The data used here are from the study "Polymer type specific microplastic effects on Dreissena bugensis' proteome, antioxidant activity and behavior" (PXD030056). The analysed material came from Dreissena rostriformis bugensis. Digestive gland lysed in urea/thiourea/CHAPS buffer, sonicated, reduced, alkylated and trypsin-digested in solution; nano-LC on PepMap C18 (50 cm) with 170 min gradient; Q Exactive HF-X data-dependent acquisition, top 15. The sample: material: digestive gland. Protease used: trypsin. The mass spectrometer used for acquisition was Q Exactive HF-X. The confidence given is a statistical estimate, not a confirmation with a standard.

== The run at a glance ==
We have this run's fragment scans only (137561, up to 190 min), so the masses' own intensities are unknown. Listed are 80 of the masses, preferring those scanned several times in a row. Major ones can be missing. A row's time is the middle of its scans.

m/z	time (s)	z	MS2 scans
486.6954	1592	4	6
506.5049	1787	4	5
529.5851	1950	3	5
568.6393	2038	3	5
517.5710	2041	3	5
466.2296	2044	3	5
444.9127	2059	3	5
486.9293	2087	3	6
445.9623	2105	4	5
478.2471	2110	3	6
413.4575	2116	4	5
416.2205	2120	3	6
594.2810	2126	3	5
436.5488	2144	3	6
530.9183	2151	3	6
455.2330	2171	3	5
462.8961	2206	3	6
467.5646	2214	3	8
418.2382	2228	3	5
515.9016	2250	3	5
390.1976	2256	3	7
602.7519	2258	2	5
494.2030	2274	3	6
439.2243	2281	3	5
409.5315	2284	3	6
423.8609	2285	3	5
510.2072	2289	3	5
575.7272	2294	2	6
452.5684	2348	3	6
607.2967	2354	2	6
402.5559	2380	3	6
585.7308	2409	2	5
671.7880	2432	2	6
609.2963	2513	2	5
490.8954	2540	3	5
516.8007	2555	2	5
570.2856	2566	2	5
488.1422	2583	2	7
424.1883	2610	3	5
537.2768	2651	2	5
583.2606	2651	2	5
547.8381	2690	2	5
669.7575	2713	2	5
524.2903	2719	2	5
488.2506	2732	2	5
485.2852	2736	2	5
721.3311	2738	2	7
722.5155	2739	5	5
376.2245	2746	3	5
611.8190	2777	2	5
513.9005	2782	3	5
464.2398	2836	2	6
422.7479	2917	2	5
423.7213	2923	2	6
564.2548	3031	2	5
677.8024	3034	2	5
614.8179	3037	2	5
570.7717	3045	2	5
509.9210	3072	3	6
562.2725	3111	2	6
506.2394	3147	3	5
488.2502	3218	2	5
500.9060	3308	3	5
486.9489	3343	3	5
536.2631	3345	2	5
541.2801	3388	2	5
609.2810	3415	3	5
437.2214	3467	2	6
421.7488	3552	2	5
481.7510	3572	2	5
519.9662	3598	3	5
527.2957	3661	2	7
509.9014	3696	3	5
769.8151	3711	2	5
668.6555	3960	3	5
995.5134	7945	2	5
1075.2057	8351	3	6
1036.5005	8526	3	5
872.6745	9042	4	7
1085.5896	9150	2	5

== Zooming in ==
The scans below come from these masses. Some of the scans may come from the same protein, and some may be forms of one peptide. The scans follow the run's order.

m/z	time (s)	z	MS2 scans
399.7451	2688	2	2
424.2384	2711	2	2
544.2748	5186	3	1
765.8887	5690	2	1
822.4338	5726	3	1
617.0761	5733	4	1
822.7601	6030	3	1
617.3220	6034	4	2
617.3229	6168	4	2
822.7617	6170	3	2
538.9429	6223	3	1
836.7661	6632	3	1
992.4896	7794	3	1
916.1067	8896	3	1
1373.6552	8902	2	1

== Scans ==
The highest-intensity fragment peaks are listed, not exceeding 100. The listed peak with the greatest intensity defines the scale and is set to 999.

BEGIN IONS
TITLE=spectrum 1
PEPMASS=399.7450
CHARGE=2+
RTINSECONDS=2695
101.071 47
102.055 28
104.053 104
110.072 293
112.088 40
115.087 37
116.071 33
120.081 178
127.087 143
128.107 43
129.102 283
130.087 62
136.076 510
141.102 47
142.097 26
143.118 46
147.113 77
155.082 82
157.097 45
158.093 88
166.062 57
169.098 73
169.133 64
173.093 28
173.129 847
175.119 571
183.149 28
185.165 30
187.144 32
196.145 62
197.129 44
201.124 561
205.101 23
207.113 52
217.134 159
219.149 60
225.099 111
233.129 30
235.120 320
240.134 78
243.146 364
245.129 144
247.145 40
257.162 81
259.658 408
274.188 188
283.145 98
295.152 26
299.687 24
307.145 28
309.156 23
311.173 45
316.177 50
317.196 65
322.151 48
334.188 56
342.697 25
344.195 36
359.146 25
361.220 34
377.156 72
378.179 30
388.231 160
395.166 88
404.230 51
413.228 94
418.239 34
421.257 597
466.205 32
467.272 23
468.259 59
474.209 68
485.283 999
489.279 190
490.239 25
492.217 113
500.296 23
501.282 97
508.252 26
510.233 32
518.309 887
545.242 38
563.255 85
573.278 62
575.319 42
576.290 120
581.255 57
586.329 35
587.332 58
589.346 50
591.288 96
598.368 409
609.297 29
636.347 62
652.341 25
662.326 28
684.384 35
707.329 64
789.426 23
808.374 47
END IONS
Peak identities:
y1 +R	175.119
y3 +AA	317.196
y4 +A	388.231
y5 +P	485.283
y5^2	243.146
y6 +L	598.368
y6^2	299.687
b2 +TV	201.124
y1-NH3	158.093
y5-NH3	468.259
a2	173.129
PAA internal	240.134
PAAA internal	311.173
R-NH3 immonium	112.088
Match: TVLPAAAR (70%) or something unlisted (30%)
Protein: Dolichyl-diphosphooligosaccharide--protein glycosyltransferase subunit 1 (DPMN_005286, A0A9D4MRV9, Dreissena polymorpha), if the peptide is right
Probably mixed in: GPYATMYTHR/3 at m/z 399.52, with b2 155.082, y3 413.228, y4 576.290, y5 707.329, y6 808.374

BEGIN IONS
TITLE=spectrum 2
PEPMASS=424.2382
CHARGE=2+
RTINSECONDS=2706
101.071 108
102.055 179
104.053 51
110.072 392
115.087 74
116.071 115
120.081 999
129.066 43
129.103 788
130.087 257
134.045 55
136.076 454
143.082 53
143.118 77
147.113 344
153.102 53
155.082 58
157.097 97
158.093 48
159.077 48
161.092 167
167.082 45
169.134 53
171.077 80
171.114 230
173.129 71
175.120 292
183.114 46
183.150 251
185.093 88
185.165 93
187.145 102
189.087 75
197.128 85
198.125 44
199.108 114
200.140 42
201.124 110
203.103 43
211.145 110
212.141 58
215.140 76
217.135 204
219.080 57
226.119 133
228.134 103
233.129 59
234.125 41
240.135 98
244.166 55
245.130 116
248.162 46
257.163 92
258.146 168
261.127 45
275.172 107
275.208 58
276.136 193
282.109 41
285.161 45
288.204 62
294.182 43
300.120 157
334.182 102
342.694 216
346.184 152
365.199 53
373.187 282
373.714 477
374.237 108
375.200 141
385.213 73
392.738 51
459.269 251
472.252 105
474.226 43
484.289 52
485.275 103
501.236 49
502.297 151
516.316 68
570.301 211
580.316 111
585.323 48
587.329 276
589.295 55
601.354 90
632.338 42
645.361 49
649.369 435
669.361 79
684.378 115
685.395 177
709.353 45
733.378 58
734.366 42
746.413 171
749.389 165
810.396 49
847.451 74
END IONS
Peak identities:
y1 +K	147.113
y2 +Q	275.172
y3 +V	374.237
y4 +Q	502.297
y5 +F	649.369
y6 +P	746.413
y6^2	373.714
b2 +TP	199.108
y1-H2O	129.103
y1-NH3	130.087
y2-H2O	257.163
y2-NH3	258.146
y4-H2O	484.289
y4-NH3	485.275
y5-NH3	632.338
y6-NH3^2	365.199
a2	171.114
PFQ internal	373.187
FQV internal	375.200
Q immonium	101.071
F immonium	120.081
Match: TPFQVQK (99%)
Protein: Dolichyl-diphosphooligosaccharide--protein glycosyltransferase subunit 1 (DPMN_005286, A0A9D4MRV9, Dreissena polymorpha)

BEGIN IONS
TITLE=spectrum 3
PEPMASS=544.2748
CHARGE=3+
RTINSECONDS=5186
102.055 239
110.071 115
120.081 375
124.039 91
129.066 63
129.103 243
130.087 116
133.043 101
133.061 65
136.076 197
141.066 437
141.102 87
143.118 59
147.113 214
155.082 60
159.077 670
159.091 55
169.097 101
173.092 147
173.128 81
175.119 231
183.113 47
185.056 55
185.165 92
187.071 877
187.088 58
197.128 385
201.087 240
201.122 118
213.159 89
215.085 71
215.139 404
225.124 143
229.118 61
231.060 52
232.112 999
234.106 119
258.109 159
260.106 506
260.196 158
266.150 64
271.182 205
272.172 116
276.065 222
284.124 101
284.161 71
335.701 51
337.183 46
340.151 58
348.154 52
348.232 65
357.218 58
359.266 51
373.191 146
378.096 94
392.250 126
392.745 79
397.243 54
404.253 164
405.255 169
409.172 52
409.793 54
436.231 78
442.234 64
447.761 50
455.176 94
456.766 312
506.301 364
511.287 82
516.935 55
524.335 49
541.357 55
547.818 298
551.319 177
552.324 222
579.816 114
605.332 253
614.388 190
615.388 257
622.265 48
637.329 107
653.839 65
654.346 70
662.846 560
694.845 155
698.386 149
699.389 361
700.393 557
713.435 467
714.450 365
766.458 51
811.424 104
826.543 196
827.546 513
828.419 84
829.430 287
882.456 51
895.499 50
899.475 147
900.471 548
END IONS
Peak identities:
y1 +R	175.119
y2 +P	272.172
y4 +LR	541.357
y4^2	271.182
y5^2 +E	335.701
y6^2 +L	392.250
y7^2 +E	456.766
y8^2 +V	506.301
y9^2 +M[+15.9949]	579.816
y10^2 +D	637.329
y11^2 +D	694.845
y4-NH3	524.335
y6-NH3	766.458
y7-NH3	895.499
y7-H2O^2	447.761
y9-CH4SO^2	547.818
y10-CH4SO^2	605.332
y11-CH4SO^2	662.846
b2-H2O	225.124
b3-H2O	340.151
b4-H2O	455.176
a1	102.055
a2	215.139
Match: ELDDM[+15.9949]VELELRPR (99%)
Protein: Dolichyl-diphosphooligosaccharide--protein glycosyltransferase subunit 1 (DPMN_005286, A0A9D4MRV9, Dreissena polymorpha)

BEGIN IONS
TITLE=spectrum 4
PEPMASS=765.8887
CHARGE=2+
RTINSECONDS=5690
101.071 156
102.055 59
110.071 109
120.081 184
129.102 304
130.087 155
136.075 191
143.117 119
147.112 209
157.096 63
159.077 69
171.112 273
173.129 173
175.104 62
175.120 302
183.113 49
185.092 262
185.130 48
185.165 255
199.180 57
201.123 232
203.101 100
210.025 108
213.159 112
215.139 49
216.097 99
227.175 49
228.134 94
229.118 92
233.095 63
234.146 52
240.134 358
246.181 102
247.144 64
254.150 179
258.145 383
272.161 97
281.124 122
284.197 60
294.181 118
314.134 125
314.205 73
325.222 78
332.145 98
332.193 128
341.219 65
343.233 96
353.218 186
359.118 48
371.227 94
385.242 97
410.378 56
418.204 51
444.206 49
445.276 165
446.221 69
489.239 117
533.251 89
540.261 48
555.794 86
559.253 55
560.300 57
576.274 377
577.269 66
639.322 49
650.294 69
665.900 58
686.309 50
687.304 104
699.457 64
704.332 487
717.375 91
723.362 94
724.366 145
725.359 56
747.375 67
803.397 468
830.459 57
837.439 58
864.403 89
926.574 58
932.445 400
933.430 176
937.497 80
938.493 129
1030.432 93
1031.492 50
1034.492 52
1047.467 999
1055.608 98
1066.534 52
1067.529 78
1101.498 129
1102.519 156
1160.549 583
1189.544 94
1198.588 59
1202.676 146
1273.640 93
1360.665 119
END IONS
Peak identities:
y1 +R	175.120
y3 +QD	418.204
y4 +A	489.239
y5 +S	576.274
y6 +Q	704.332
y7 +V	803.397
y8 +E	932.445
y9 +D	1047.467
y10 +L	1160.549
y11 +L	1273.640
y12 +S	1360.665
b2 +VA	171.112
b3 +S	258.145
b4 +L	371.227
y5-NH3	559.253
y6-NH3	687.304
y9-NH3	1030.432
b3-H2O	240.134
b4-H2O	353.218
b9-H2O	937.497
b9-NH3	938.493
a2	143.117
a4	343.233
AS internal	159.077
SL-CO internal	173.129
SL-H2O internal	183.113
LL-CO internal	199.180
SL internal	201.123
QS internal	216.097
LL internal	227.175
VQ internal	228.134
LD internal	229.118
ASL-H2O internal	254.150
ASL internal	272.161
SLL internal	314.205
ASLL internal	385.242
EVQS internal	444.206
Q immonium	101.071
E immonium	102.055
Match: VASLLDEVQSAQDR (99%)
Protein: Dolichyl-diphosphooligosaccharide--protein glycosyltransferase subunit 1 (DPMN_005286, A0A9D4MRV9, Dreissena polymorpha)
Probably mixed in: TTEMETIYDLGQK/2 at m/z 764.87, with y1 147.112, b2 203.101, b3 332.145, y3 332.193, y4 445.276, y5 560.300, y6 723.362, y9 1066.534

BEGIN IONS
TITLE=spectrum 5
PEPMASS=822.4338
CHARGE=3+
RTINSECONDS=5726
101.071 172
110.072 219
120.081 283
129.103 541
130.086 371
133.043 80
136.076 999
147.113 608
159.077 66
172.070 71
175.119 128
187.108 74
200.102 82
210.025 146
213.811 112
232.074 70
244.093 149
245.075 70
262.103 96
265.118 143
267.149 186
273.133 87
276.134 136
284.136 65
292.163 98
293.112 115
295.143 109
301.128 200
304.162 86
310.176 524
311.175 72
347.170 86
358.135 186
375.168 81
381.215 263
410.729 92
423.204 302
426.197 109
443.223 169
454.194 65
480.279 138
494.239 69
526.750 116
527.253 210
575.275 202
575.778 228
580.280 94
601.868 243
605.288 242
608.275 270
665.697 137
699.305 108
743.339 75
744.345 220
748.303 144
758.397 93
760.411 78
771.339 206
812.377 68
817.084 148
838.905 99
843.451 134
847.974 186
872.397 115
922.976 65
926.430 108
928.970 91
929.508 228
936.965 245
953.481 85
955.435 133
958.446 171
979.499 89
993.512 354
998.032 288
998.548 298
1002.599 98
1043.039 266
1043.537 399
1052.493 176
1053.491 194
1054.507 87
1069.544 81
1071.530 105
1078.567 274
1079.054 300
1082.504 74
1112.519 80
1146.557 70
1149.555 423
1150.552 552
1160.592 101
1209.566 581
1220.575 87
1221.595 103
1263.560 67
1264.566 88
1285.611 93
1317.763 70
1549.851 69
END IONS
Peak identities:
y1 +K	147.113
y2 +Y	310.176
y3 +A	381.215
y4 +V	480.279
y9	1002.599
y11^2 +TV	601.868
y12 +D	1317.763
y15^2 +TYL	847.974
y16^2 +Y	929.508
y17^2 +H	998.032
y20^3 +NGL	760.411
b4	358.135
b6 +LH	608.275
b7 +Y	771.339
b8 +T	872.397
b11 +YLD	1263.560
b15^2	838.905
b17^2 +PV	936.965
b18^2 +I	993.512
b19^2 +V	1043.039
b20^2 +A	1078.567
y1-H2O	129.103
y1-NH3	130.086
y2-H2O	292.163
b5-NH3	454.194
b20-H2O^2	1069.544
a2	159.077
a6	580.280
H immonium	110.072
Y immonium	136.076
b19^2+i	1043.537
b11+i	1264.566
Match: GENGLHYTYLDTVGRPVIVAYK (98%)
Protein: Dolichyl-diphosphooligosaccharide--protein glycosyltransferase subunit 1 (DPMN_005286, A0A9D4MRV9, Dreissena polymorpha)

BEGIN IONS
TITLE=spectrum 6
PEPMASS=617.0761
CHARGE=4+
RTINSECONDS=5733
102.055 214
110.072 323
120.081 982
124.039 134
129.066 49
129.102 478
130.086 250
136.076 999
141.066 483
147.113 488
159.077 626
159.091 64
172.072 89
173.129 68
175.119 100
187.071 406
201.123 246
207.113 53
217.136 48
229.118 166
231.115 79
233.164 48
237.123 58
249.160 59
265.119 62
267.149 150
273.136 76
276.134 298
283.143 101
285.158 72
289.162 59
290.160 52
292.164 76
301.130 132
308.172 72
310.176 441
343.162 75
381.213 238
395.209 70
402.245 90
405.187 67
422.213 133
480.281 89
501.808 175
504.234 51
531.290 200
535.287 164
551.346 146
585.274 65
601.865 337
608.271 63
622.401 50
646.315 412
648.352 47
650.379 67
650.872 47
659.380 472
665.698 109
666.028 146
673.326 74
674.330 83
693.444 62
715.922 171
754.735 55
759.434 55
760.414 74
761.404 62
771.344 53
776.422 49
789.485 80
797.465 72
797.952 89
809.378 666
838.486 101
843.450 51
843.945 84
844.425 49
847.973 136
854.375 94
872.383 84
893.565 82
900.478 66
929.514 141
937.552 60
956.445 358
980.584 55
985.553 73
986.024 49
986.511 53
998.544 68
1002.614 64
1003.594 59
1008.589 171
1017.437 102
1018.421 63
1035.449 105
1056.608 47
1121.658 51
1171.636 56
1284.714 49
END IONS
Same neutral mass as scan 5, in a different charge state and at about the same time. Recurring here: scan 5's y2, y3, y4, y9, y11^2, y15^2, y16^2 and y20^3.
Peak identities:
y1 +K	147.113
y2 +Y	310.176
y3 +A	381.213
y4 +V	480.281
y7 +PVI	789.485
y9 +GR	1002.614
y9^2	501.808
y10^2 +V	551.346
y11^2 +T	601.865
y12^2 +D	659.380
y13^2 +L	715.922
y14^2 +Y	797.465
y15^2 +T	847.973
y16^2 +Y	929.514
y17^3 +H	665.698
y20^3 +NGL	760.414
b2 +GE	187.071
b6	608.271
b7 +Y	771.344
b8 +T	872.383
b9 +Y	1035.449
y1-H2O	129.102
y1-NH3	130.086
y2-H2O	292.164
y12-H2O^2	650.379
y12-NH3^2	650.872
b8-H2O	854.375
b9-H2O	1017.437
b9-NH3	1018.421
a2	159.077
NG internal	172.072
TV-CO internal	173.129
TV internal	201.123
LD internal	229.118
YT-CO internal	237.123
YT internal	265.119
HY-CO internal	273.136
NGL internal	285.158
HY internal	301.130
GLH internal	308.172
NGLH internal	422.213
E immonium	102.055
H immonium	110.072
Y immonium	136.076
y17^3+i	666.028
Match: GENGLHYTYLDTVGRPVIVAYK (99%)
Protein: Dolichyl-diphosphooligosaccharide--protein glycosyltransferase subunit 1 (DPMN_005286, A0A9D4MRV9, Dreissena polymorpha)

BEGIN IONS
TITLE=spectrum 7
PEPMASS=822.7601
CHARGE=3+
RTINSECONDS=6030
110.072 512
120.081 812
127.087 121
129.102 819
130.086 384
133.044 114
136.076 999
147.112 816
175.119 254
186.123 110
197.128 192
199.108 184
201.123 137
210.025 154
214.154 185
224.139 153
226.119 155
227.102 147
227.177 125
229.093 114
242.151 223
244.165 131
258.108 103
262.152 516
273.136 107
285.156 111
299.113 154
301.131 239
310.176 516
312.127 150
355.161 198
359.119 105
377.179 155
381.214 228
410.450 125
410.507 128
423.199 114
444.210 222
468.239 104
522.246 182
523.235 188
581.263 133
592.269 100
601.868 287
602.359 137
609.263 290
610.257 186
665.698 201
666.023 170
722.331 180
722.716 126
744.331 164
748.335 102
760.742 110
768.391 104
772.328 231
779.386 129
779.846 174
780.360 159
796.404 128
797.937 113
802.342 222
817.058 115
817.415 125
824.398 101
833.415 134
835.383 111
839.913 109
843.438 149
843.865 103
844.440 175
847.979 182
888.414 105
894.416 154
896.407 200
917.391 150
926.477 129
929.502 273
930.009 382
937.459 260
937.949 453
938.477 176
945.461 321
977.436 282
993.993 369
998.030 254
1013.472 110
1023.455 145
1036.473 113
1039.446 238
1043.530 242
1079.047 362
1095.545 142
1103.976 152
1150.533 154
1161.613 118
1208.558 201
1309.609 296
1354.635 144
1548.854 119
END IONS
Compared with scan 5, the neutral mass is about 0.98 Da heavier. Shared peaks include scan 5's y1, y2, y3, y11^2, y15^2, y16^2 and y17^2. Shifted by that mass, divided by the ion's charge: that scan's b4 to 359.119, b6 to 609.263, b7 to 772.328, b17^2 to 937.459, b18^2 to 993.993.
Peak identities:
y1 +K	147.112
y2 +Y	310.176
y3 +A	381.214
y11^2	601.868
y15^2	847.979
y16^2 +Y	929.502
y17^2 +H	998.030
y20^3 +N[+0.9840]GL	760.742
b4	359.119
b6 +LH	609.263
b7 +Y	772.328
b17^2	937.459
b18^2 +I	993.993
b19^2 +V	1043.530
b20^2 +A	1079.047
y1-H2O	129.102
y1-NH3	130.086
a6	581.263
a7	744.331
N[+0.9840]GLH internal	423.199
H immonium	110.072
Y immonium	136.076
y16^2+i	930.009
Match: GEN[+0.9840]GLHYTYLDTVGRPVIVAYK (85%) or something unlisted (15%)
Protein: Dolichyl-diphosphooligosaccharide--protein glycosyltransferase subunit 1 (DPMN_005286, A0A9D4MRV9, Dreissena polymorpha)

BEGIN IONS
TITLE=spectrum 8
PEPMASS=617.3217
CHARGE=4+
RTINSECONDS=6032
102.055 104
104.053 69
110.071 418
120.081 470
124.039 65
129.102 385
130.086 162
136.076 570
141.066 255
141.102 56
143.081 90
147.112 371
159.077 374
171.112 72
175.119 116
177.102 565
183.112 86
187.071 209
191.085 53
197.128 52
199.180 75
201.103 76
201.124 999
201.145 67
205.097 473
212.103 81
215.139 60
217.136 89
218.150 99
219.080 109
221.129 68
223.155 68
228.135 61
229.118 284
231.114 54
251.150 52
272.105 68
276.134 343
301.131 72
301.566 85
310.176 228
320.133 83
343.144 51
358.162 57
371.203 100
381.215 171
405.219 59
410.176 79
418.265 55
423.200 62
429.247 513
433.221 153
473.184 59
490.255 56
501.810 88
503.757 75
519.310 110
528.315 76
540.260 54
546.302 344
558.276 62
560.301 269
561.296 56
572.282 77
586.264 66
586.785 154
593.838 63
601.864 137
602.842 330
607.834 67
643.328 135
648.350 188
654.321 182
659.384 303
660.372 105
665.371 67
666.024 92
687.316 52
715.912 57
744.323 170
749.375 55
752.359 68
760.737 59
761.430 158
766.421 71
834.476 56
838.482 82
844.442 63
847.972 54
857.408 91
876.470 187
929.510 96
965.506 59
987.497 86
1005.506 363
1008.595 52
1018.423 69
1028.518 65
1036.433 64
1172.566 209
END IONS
The same neutral mass as scan 7, in a different charge state and at about the same time. Recurring here: that scan's y1, y2, y3, y11^2, y15^2, y16^2 and y20^3.
Peak identities:
y1 +K	147.112
y2 +Y	310.176
y3 +A	381.215
y9^2	501.810
y11^2 +TV	601.864
y12^2 +D	659.384
y13^2 +L	715.912
y15^2 +TY	847.972
y16^2 +Y	929.510
y20^3	760.737
b2 +GE	187.071
b9	1036.433
y1-H2O	129.102
y1-NH3	130.086
b9-H2O	1018.423
a2	159.077
N[+0.9840]GLH internal	423.200
E immonium	102.055
H immonium	110.071
Y immonium	136.076
Match: GEN[+0.9840]GLHYTYLDTVGRPVIVAYK (85%) or something unlisted (15%)
Protein: Dolichyl-diphosphooligosaccharide--protein glycosyltransferase subunit 1 (DPMN_005286, A0A9D4MRV9, Dreissena polymorpha)

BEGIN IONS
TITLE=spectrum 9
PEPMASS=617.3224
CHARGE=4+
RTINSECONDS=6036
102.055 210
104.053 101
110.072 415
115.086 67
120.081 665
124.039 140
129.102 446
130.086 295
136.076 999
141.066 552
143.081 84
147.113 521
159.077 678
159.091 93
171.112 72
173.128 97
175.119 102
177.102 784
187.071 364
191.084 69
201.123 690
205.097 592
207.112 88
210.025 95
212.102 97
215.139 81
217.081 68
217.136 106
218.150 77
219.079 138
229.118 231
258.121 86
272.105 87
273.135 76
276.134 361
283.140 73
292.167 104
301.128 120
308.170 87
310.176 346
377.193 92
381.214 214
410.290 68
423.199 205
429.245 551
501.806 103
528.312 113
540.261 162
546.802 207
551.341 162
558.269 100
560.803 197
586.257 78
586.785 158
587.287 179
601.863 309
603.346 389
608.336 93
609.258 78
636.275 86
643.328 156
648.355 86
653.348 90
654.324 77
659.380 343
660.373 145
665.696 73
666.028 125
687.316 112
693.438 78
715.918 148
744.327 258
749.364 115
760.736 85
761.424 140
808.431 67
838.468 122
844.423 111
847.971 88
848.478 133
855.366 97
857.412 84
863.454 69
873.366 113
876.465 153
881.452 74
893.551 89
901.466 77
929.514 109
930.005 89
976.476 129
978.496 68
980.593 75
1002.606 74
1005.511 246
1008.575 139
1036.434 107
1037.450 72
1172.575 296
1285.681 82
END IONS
The same neutral mass as scan 7, in a different charge state and at about the same time. Recurring here: scan 7's b6, y1, y2, y3, y11^2, y15^2, y16^2 and y20^3.
Peak identities:
y1 +K	147.113
y2 +Y	310.176
y3 +A	381.214
y9	1002.606
y9^2	501.806
y10^2 +V	551.341
y11^2 +T	601.863
y12^2 +D	659.380
y13^2 +L	715.918
y15^2 +TY	847.971
y16^2 +Y	929.514
y17^3 +H	665.696
y20^3 +N[+0.9840]GL	760.736
b2 +GE	187.071
b6	609.258
b8 +YT	873.366
b9 +Y	1036.434
y1-H2O	129.102
y1-NH3	130.086
y2-H2O	292.167
b8-H2O	855.366
a2	159.077
GLH internal	308.170
N[+0.9840]GLH internal	423.199
E immonium	102.055
H immonium	110.072
Y immonium	136.076
y17^3+i	666.028
y15^2+i	848.478
Match: GEN[+0.9840]GLHYTYLDTVGRPVIVAYK (95%)
Protein: Dolichyl-diphosphooligosaccharide--protein glycosyltransferase subunit 1 (DPMN_005286, A0A9D4MRV9, Dreissena polymorpha)

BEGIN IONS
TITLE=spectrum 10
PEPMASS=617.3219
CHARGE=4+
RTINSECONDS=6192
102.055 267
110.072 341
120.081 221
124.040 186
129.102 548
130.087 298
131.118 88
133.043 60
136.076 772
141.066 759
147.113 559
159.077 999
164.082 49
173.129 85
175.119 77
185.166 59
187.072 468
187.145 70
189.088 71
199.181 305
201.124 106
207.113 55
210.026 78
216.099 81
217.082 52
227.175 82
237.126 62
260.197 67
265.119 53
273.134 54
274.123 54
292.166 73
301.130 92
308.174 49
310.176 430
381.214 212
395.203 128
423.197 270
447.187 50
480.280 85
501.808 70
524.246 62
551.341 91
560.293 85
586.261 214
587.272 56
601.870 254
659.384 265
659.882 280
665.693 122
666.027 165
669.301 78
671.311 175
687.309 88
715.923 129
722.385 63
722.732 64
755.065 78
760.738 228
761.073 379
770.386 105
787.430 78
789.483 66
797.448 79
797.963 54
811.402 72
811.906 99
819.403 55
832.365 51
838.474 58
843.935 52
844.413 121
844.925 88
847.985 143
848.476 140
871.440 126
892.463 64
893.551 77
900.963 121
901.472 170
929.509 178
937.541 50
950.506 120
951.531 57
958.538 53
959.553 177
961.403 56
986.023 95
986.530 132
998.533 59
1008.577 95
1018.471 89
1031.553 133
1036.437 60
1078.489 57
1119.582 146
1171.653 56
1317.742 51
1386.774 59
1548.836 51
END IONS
Same neutral mass as scan 7, at another charge, but 3 min later. The peaks in common include that scan's y1, y2, y3, y11^2, y15^2, y16^2 and y20^3.
Peak identities:
y1 +K	147.113
y2 +Y	310.176
y3 +A	381.214
y4 +V	480.280
y7 +PVI	789.483
y9^2 +GR	501.808
y10^2 +V	551.341
y11^2 +T	601.870
y12 +D	1317.742
y12^2	659.384
y13^2 +L	715.923
y14^2 +Y	797.448
y15^2 +T	847.985
y16^2 +Y	929.509
y17^3 +H	665.693
y19^3 +GL	722.385
y20^3 +N[+0.9840]	760.738
b2 +GE	187.072
b9	1036.437
y1-H2O	129.102
y1-NH3	130.087
y2-H2O	292.166
a2	159.077
GLH internal	308.174
N[+0.9840]GLH internal	423.197
E immonium	102.055
H immonium	110.072
Y immonium	136.076
y12^2+i	659.882
y17^3+i	666.027
y20^3+i	761.073
Match: GEN[+0.9840]GLHYTYLDTVGRPVIVAYK (90%)
Protein: Dolichyl-diphosphooligosaccharide--protein glycosyltransferase subunit 1 (DPMN_005286, A0A9D4MRV9, Dreissena polymorpha)

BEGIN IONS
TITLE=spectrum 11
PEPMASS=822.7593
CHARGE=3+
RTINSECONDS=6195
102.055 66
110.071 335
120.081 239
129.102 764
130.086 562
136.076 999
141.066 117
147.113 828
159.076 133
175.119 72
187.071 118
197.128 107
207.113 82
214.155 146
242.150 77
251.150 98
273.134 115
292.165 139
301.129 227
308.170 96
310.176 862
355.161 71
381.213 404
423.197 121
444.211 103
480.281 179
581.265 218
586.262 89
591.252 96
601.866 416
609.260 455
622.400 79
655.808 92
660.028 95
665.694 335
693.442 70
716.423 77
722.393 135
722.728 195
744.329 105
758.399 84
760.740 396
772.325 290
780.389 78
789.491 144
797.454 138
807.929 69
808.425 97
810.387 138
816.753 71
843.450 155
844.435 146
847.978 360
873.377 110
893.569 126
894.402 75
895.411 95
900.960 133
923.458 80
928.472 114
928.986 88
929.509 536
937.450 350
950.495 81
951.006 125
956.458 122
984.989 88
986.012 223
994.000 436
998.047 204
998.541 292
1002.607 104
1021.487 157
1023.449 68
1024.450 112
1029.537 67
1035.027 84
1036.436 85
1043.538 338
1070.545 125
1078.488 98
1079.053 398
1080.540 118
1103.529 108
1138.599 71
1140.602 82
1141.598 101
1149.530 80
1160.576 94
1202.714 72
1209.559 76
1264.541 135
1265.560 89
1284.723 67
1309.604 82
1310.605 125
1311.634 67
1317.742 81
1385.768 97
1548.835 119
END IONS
Same neutral mass as scan 8, at another charge, but 3 min later. Recurring here: that scan's b9, y1, y2, y3, y11^2, y15^2, y16^2 and y20^3.
Peak identities:
y1 +K	147.113
y2 +Y	310.176
y3 +A	381.213
y4 +V	480.281
y7 +PVI	789.491
y9 +GR	1002.607
y11 +TV	1202.714
y11^2	601.866
y12 +D	1317.742
y14^2 +YL	797.454
y15^2 +T	847.978
y16^2 +Y	929.509
y17^2 +H	998.047
y19^3 +GL	722.393
y20^2 +N[+0.9840]	1140.602
y20^3	760.740
b2 +GE	187.071
b6	609.260
b7 +Y	772.325
b8 +T	873.377
b9 +Y	1036.436
b10 +L	1149.530
b11 +D	1264.541
b17^2	937.450
b18^2 +I	994.000
b19^2 +V	1043.538
b20^2 +A	1079.053
b21^2 +Y	1160.576
y1-H2O	129.102
y1-NH3	130.086
y2-H2O	292.165
b6-H2O	591.252
b18-H2O^2	984.989
b19-NH3^2	1035.027
b20-NH3^2	1070.545
a2	159.076
a6	581.265
a7	744.329
parent-H2O^3	816.753
PV internal	197.128
LH internal	251.150
HY-CO internal	273.134
HY internal	301.129
GLH internal	308.170
N[+0.9840]GLH internal	423.197
E immonium	102.055
H immonium	110.071
Y immonium	136.076
y19^3+i	722.728
y17^2+i	998.541
Match: GEN[+0.9840]GLHYTYLDTVGRPVIVAYK (95%)
Protein: Dolichyl-diphosphooligosaccharide--protein glycosyltransferase subunit 1 (DPMN_005286, A0A9D4MRV9, Dreissena polymorpha)

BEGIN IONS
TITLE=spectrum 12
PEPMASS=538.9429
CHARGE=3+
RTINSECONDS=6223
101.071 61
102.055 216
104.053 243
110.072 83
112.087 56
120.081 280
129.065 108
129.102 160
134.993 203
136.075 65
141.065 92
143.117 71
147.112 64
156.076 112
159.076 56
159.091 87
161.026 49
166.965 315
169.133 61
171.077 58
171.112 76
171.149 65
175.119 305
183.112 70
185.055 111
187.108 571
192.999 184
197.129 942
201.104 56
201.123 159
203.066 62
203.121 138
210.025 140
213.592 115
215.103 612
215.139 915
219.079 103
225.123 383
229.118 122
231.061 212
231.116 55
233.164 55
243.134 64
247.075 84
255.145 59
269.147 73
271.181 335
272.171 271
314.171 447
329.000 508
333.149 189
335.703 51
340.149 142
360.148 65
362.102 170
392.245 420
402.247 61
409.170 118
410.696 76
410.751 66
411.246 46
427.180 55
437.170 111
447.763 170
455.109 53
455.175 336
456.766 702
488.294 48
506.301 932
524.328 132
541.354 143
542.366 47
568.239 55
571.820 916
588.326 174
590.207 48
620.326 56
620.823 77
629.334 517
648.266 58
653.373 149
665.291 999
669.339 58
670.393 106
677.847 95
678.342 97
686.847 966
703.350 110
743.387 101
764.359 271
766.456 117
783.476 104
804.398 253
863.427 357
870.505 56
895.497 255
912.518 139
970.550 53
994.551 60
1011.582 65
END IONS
Against scan 3, the neutral mass is about 16.00 Da lighter. Shared peaks include scan 3's y1, y2, y4, y4^2, y5^2, y6^2, y7^2 and y8^2. Moved by the same mass, divided by the ion's charge: that scan's y9^2 to 571.820, y10^2 to 629.334, y11^2 to 686.847.
Peak identities:
y1 +R	175.119
y2 +P	272.171
y4 +LR	541.354
y4^2	271.181
y5 +E	670.393
y5^2	335.703
y6 +L	783.476
y6^2	392.245
y7 +E	912.518
y7^2	456.766
y8^2 +V	506.301
y9^2 +M	571.820
y10^2 +D	629.334
y11^2 +D	686.847
y12^2 +L	743.387
b2 +EL	243.134
y2-NH3	255.145
y3-NH3	411.246
y4-NH3	524.328
y5-NH3	653.373
y6-NH3	766.456
y7-NH3	895.497
y7-H2O^2	447.763
y10-H2O^2	620.326
y10-NH3^2	620.823
y11-H2O^2	677.847
b2-H2O	225.123
b3-H2O	340.149
b4-H2O	455.175
a1	102.055
a2	215.139
LD-CO internal	201.123
DD-CO internal	203.066
MV-CO internal	203.121
DM-CO internal	219.079
LD internal	229.118
DD internal	231.061
MV internal	231.116
DM internal	247.075
DDM internal	362.102
M immonium	104.053
R-NH3 immonium	112.087
Match: ELDDMVELELRPR (99%)
Protein: Dolichyl-diphosphooligosaccharide--protein glycosyltransferase subunit 1 (DPMN_005286, A0A9D4MRV9, Dreissena polymorpha)

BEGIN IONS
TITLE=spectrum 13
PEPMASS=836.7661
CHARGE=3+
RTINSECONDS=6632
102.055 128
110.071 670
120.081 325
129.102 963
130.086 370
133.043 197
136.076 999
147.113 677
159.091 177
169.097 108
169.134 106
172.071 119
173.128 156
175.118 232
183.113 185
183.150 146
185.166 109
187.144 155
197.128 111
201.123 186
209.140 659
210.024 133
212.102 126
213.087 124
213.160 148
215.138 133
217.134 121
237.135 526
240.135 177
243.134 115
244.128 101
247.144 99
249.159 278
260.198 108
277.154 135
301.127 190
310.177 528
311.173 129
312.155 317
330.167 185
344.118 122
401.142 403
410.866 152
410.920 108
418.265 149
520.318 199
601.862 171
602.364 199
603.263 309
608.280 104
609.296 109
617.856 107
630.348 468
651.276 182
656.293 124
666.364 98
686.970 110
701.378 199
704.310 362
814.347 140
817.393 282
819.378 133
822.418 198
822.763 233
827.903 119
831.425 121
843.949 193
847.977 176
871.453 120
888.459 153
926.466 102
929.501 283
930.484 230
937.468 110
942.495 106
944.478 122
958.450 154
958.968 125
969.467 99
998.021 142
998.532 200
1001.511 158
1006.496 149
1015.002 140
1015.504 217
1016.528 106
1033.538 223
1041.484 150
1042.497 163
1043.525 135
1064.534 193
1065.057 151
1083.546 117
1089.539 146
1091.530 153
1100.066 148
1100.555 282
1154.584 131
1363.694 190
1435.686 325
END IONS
Compared with scan 5, the neutral mass is about 43.00 Da heavier. The peaks in common include scan 5's y1, y2, y11^2, y15^2, y16^2 and y17^2. Shifted by that mass, divided by the ion's charge: scan 5's b4 to 401.142, b6 to 651.276, b7 to 814.347, b17^2 to 958.450, b18^2 to 1015.002.
Peak identities:
y1 +K	147.113
y2 +Y	310.177
y11^2	601.862
y15^2	847.977
y16^2 +Y	929.501
y17^2 +H	998.021
b3 +[+43.0058]-GEN	344.118
b4 +G	401.142
b6 +LH	651.276
b7 +Y	814.347
b12^2	704.310
b17^2	958.450
b18^2 +I	1015.002
b19^2 +V	1064.534
b20^2 +A	1100.066
y1-H2O	129.102
y1-NH3	130.086
b18-NH3^2	1006.496
b20-NH3^2	1091.530
E immonium	102.055
H immonium	110.071
Y immonium	136.076
y11^2+i	602.364
b18^2+i	1015.504
Match: [+43.0058]-GENGLHYTYLDTVGRPVIVAYK (90%)
Protein: Dolichyl-diphosphooligosaccharide--protein glycosyltransferase subunit 1 (DPMN_005286, A0A9D4MRV9, Dreissena polymorpha)

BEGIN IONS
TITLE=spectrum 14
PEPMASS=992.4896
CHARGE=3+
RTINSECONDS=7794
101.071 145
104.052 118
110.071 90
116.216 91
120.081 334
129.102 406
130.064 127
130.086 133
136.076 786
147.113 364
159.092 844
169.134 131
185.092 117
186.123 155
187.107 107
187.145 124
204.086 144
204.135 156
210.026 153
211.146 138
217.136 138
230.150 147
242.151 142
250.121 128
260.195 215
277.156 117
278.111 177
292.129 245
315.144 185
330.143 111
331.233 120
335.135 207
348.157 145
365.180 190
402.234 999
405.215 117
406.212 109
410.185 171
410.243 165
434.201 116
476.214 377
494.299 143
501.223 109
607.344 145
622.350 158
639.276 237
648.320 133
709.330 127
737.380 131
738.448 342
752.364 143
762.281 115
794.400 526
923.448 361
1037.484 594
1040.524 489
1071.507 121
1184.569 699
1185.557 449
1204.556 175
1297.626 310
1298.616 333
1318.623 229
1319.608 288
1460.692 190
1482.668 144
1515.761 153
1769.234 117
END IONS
Peak identities:
y1 +K	147.113
y2 +L	260.195
y3 +A	331.233
y4 +Y	494.299
y5 +Q	622.350
y6 +D	737.380
y7 +G	794.400
y8 +E	923.448
y9 +N	1037.484
y10 +F	1184.569
y11 +L	1297.626
y12 +Y	1460.692
b2 +TK	230.150
b5 +YTI	607.344
b9	1040.524
b13	1515.761
y1-H2O	129.102
y1-NH3	130.086
b7-H2O^2	405.215
PSY-H2O internal	330.143
GYN internal	335.135
PSY internal	348.157
GYNV internal	434.201
PSYQ internal	476.214
PSYQY internal	639.276
PSYQYL internal	752.364
Q immonium	101.071
F immonium	120.081
Y immonium	136.076
Match: TKYTIGYNVPSYQYLFNEGDQYALK (99%)
Protein: Dolichyl-diphosphooligosaccharide--protein glycosyltransferase subunit 1 (DPMN_005286, A0A9D4MRV9, Dreissena polymorpha)

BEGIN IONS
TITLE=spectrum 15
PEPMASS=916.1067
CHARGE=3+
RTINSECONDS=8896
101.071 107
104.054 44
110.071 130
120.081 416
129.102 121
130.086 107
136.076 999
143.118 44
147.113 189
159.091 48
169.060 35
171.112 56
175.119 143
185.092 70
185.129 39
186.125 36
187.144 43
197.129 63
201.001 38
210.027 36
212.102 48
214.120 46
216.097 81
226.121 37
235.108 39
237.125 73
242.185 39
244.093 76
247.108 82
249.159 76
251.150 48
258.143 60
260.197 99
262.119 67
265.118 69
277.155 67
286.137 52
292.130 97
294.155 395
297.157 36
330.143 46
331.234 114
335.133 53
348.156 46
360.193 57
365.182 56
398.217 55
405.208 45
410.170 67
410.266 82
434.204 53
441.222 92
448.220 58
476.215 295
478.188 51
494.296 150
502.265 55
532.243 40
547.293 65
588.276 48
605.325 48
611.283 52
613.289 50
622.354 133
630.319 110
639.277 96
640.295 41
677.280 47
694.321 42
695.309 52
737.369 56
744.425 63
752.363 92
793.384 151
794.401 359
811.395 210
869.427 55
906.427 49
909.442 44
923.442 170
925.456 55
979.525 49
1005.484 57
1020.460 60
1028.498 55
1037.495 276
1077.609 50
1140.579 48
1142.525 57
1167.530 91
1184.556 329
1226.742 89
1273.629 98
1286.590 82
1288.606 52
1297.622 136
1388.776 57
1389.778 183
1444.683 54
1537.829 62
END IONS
Compared with scan 14, the neutral mass is about 229.15 Da lighter. Recurring here: scan 14's y2, y3, y4, y5, y7, y8, y9 and y10. Shifted by that mass: scan 14's b13 to 1286.590 (b11 here).
Peak identities:
y1 +K	147.113
y2 +L	260.197
y3 +A	331.234
y4 +Y	494.296
y5 +Q	622.354
y7 +GD	794.401
y8 +E	923.442
y9 +N	1037.495
y10 +F	1184.556
b2 +YT	265.118
b7	811.395
b11	1286.590
y1-H2O	129.102
y1-NH3	130.086
y2-H2O	242.185
y5-NH3	605.325
y8-NH3	906.427
y9-NH3	1020.460
y10-NH3	1167.530
b2-H2O	247.108
b3-H2O	360.193
b6-H2O	694.321
b6-NH3	695.309
b7-H2O	793.384
a2	237.125
IG-CO internal	143.118
IG internal	171.112
PS internal	185.092
AL internal	185.129
VP internal	197.129
NV internal	214.120
NE-CO internal	216.097
YA internal	235.108
NE internal	244.093
YL-CO internal	249.159
FN internal	262.119
YL internal	277.155
YQ internal	292.130
PSY-H2O internal	330.143
GYN internal	335.133
PSY internal	348.156
GYNV internal	434.204
IGYN internal	448.220
PSYQ internal	476.215
PSYQY internal	639.277
PSYQYL internal	752.363
Q immonium	101.071
F immonium	120.081
Y immonium	136.076
Match: YTIGYNVPSYQYLFNEGDQYALK (99%)
Protein: Dolichyl-diphosphooligosaccharide--protein glycosyltransferase subunit 1 (DPMN_005286, A0A9D4MRV9, Dreissena polymorpha)

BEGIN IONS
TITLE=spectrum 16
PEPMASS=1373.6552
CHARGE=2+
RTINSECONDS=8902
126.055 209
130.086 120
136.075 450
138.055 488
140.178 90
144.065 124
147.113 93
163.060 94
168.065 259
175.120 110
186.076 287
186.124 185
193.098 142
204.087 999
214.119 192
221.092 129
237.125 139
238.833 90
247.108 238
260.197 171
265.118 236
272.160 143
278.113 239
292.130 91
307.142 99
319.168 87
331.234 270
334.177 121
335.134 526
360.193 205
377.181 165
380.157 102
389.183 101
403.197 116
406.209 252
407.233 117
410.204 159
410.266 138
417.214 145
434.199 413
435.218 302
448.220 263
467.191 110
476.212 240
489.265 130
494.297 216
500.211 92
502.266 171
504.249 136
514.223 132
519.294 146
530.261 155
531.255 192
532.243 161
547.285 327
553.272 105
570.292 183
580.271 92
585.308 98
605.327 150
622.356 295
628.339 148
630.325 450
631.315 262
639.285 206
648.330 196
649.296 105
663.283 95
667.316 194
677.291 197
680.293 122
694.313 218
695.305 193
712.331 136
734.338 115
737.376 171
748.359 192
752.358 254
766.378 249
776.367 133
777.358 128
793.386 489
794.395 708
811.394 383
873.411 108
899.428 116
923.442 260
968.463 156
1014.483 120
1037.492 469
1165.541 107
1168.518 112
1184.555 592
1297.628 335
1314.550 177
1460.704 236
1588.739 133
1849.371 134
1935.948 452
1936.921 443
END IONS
Same neutral mass as scan 15, at another charge and at about the same time. Recurring here: that scan's y2, y3, y4, y5, y7, y8, y9 and y10.
Peak identities:
y1 +K	147.113
y2 +L	260.197
y3 +A	331.234
y4 +Y	494.297
y5 +Q	622.356
y6 +D	737.376
y7 +G	794.395
y8 +E	923.442
y9 +N	1037.492
y10 +F	1184.555
y11 +L	1297.628
y12 +Y	1460.704
y13 +Q	1588.739
y16 +PSY	1935.948
y16^2	968.463
b2 +YT	265.118
b4 +IG	435.218
b6 +YN	712.331
b7 +V	811.394
y1-NH3	130.086
y5-NH3	605.327
b2-H2O	247.108
b3-H2O	360.193
b4-H2O	417.214
b5-H2O	580.271
b6-H2O	694.313
b6-NH3	695.305
b7-H2O	793.386
a2	237.125
TIG internal	272.160
IGY internal	334.177
GYN internal	335.134
YNV internal	377.181
IGYN internal	448.220
PSYQ internal	476.212
LFNE internal	504.249
PSYQYL internal	752.358
Y immonium	136.075
Match: YTIGYNVPSYQYLFNEGDQYALK (99%)
Protein: Dolichyl-diphosphooligosaccharide--protein glycosyltransferase subunit 1 (DPMN_005286, A0A9D4MRV9, Dreissena polymorpha)

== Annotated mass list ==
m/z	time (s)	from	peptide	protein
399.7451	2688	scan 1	TVLPAAAR (uncertain)	Dolichyl-diphosphooligosaccharide--protein glycosyltransferase subunit 1 (A0A9D4MRV9), if the peptide is right
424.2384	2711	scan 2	TPFQVQK	Dolichyl-diphosphooligosaccharide--protein glycosyltransferase subunit 1 (A0A9D4MRV9)
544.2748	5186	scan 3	ELDDM[+15.9949]VELELRPR	Dolichyl-diphosphooligosaccharide--protein glycosyltransferase subunit 1 (A0A9D4MRV9)
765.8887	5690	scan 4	VASLLDEVQSAQDR	Dolichyl-diphosphooligosaccharide--protein glycosyltransferase subunit 1 (A0A9D4MRV9)
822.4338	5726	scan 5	GENGLHYTYLDTVGRPVIVAYK	Dolichyl-diphosphooligosaccharide--protein glycosyltransferase subunit 1 (A0A9D4MRV9)
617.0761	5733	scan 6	GENGLHYTYLDTVGRPVIVAYK	Dolichyl-diphosphooligosaccharide--protein glycosyltransferase subunit 1 (A0A9D4MRV9)
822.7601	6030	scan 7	GEN[+0.9840]GLHYTYLDTVGRPVIVAYK	Dolichyl-diphosphooligosaccharide--protein glycosyltransferase subunit 1 (A0A9D4MRV9)
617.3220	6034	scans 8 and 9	GEN[+0.9840]GLHYTYLDTVGRPVIVAYK	Dolichyl-diphosphooligosaccharide--protein glycosyltransferase subunit 1 (A0A9D4MRV9)
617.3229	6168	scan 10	GEN[+0.9840]GLHYTYLDTVGRPVIVAYK	Dolichyl-diphosphooligosaccharide--protein glycosyltransferase subunit 1 (A0A9D4MRV9)
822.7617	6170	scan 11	GEN[+0.9840]GLHYTYLDTVGRPVIVAYK	Dolichyl-diphosphooligosaccharide--protein glycosyltransferase subunit 1 (A0A9D4MRV9)
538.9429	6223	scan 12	ELDDMVELELRPR	Dolichyl-diphosphooligosaccharide--protein glycosyltransferase subunit 1 (A0A9D4MRV9)
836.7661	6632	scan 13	[+43.0058]-GENGLHYTYLDTVGRPVIVAYK	Dolichyl-diphosphooligosaccharide--protein glycosyltransferase subunit 1 (A0A9D4MRV9)
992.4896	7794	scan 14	TKYTIGYNVPSYQYLFNEGDQYALK	Dolichyl-diphosphooligosaccharide--protein glycosyltransferase subunit 1 (A0A9D4MRV9)
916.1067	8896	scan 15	YTIGYNVPSYQYLFNEGDQYALK	Dolichyl-diphosphooligosaccharide--protein glycosyltransferase subunit 1 (A0A9D4MRV9)
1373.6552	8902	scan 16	YTIGYNVPSYQYLFNEGDQYALK	Dolichyl-diphosphooligosaccharide--protein glycosyltransferase subunit 1 (A0A9D4MRV9)

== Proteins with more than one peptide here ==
- Scans 2, 3, 4, 5, 6, 7, 8, 9, 10, 11, 12, 13, 14, 15 and 16: 6 peptides of Dolichyl-diphosphooligosaccharide--protein glycosyltransferase subunit 1 (DPMN_005286, A0A9D4MRV9, Dreissena polymorpha). These scans cover residues 305-317, 326-350, 383-411 and 473-486 of its 606 residues. Scan 1 may belong here too.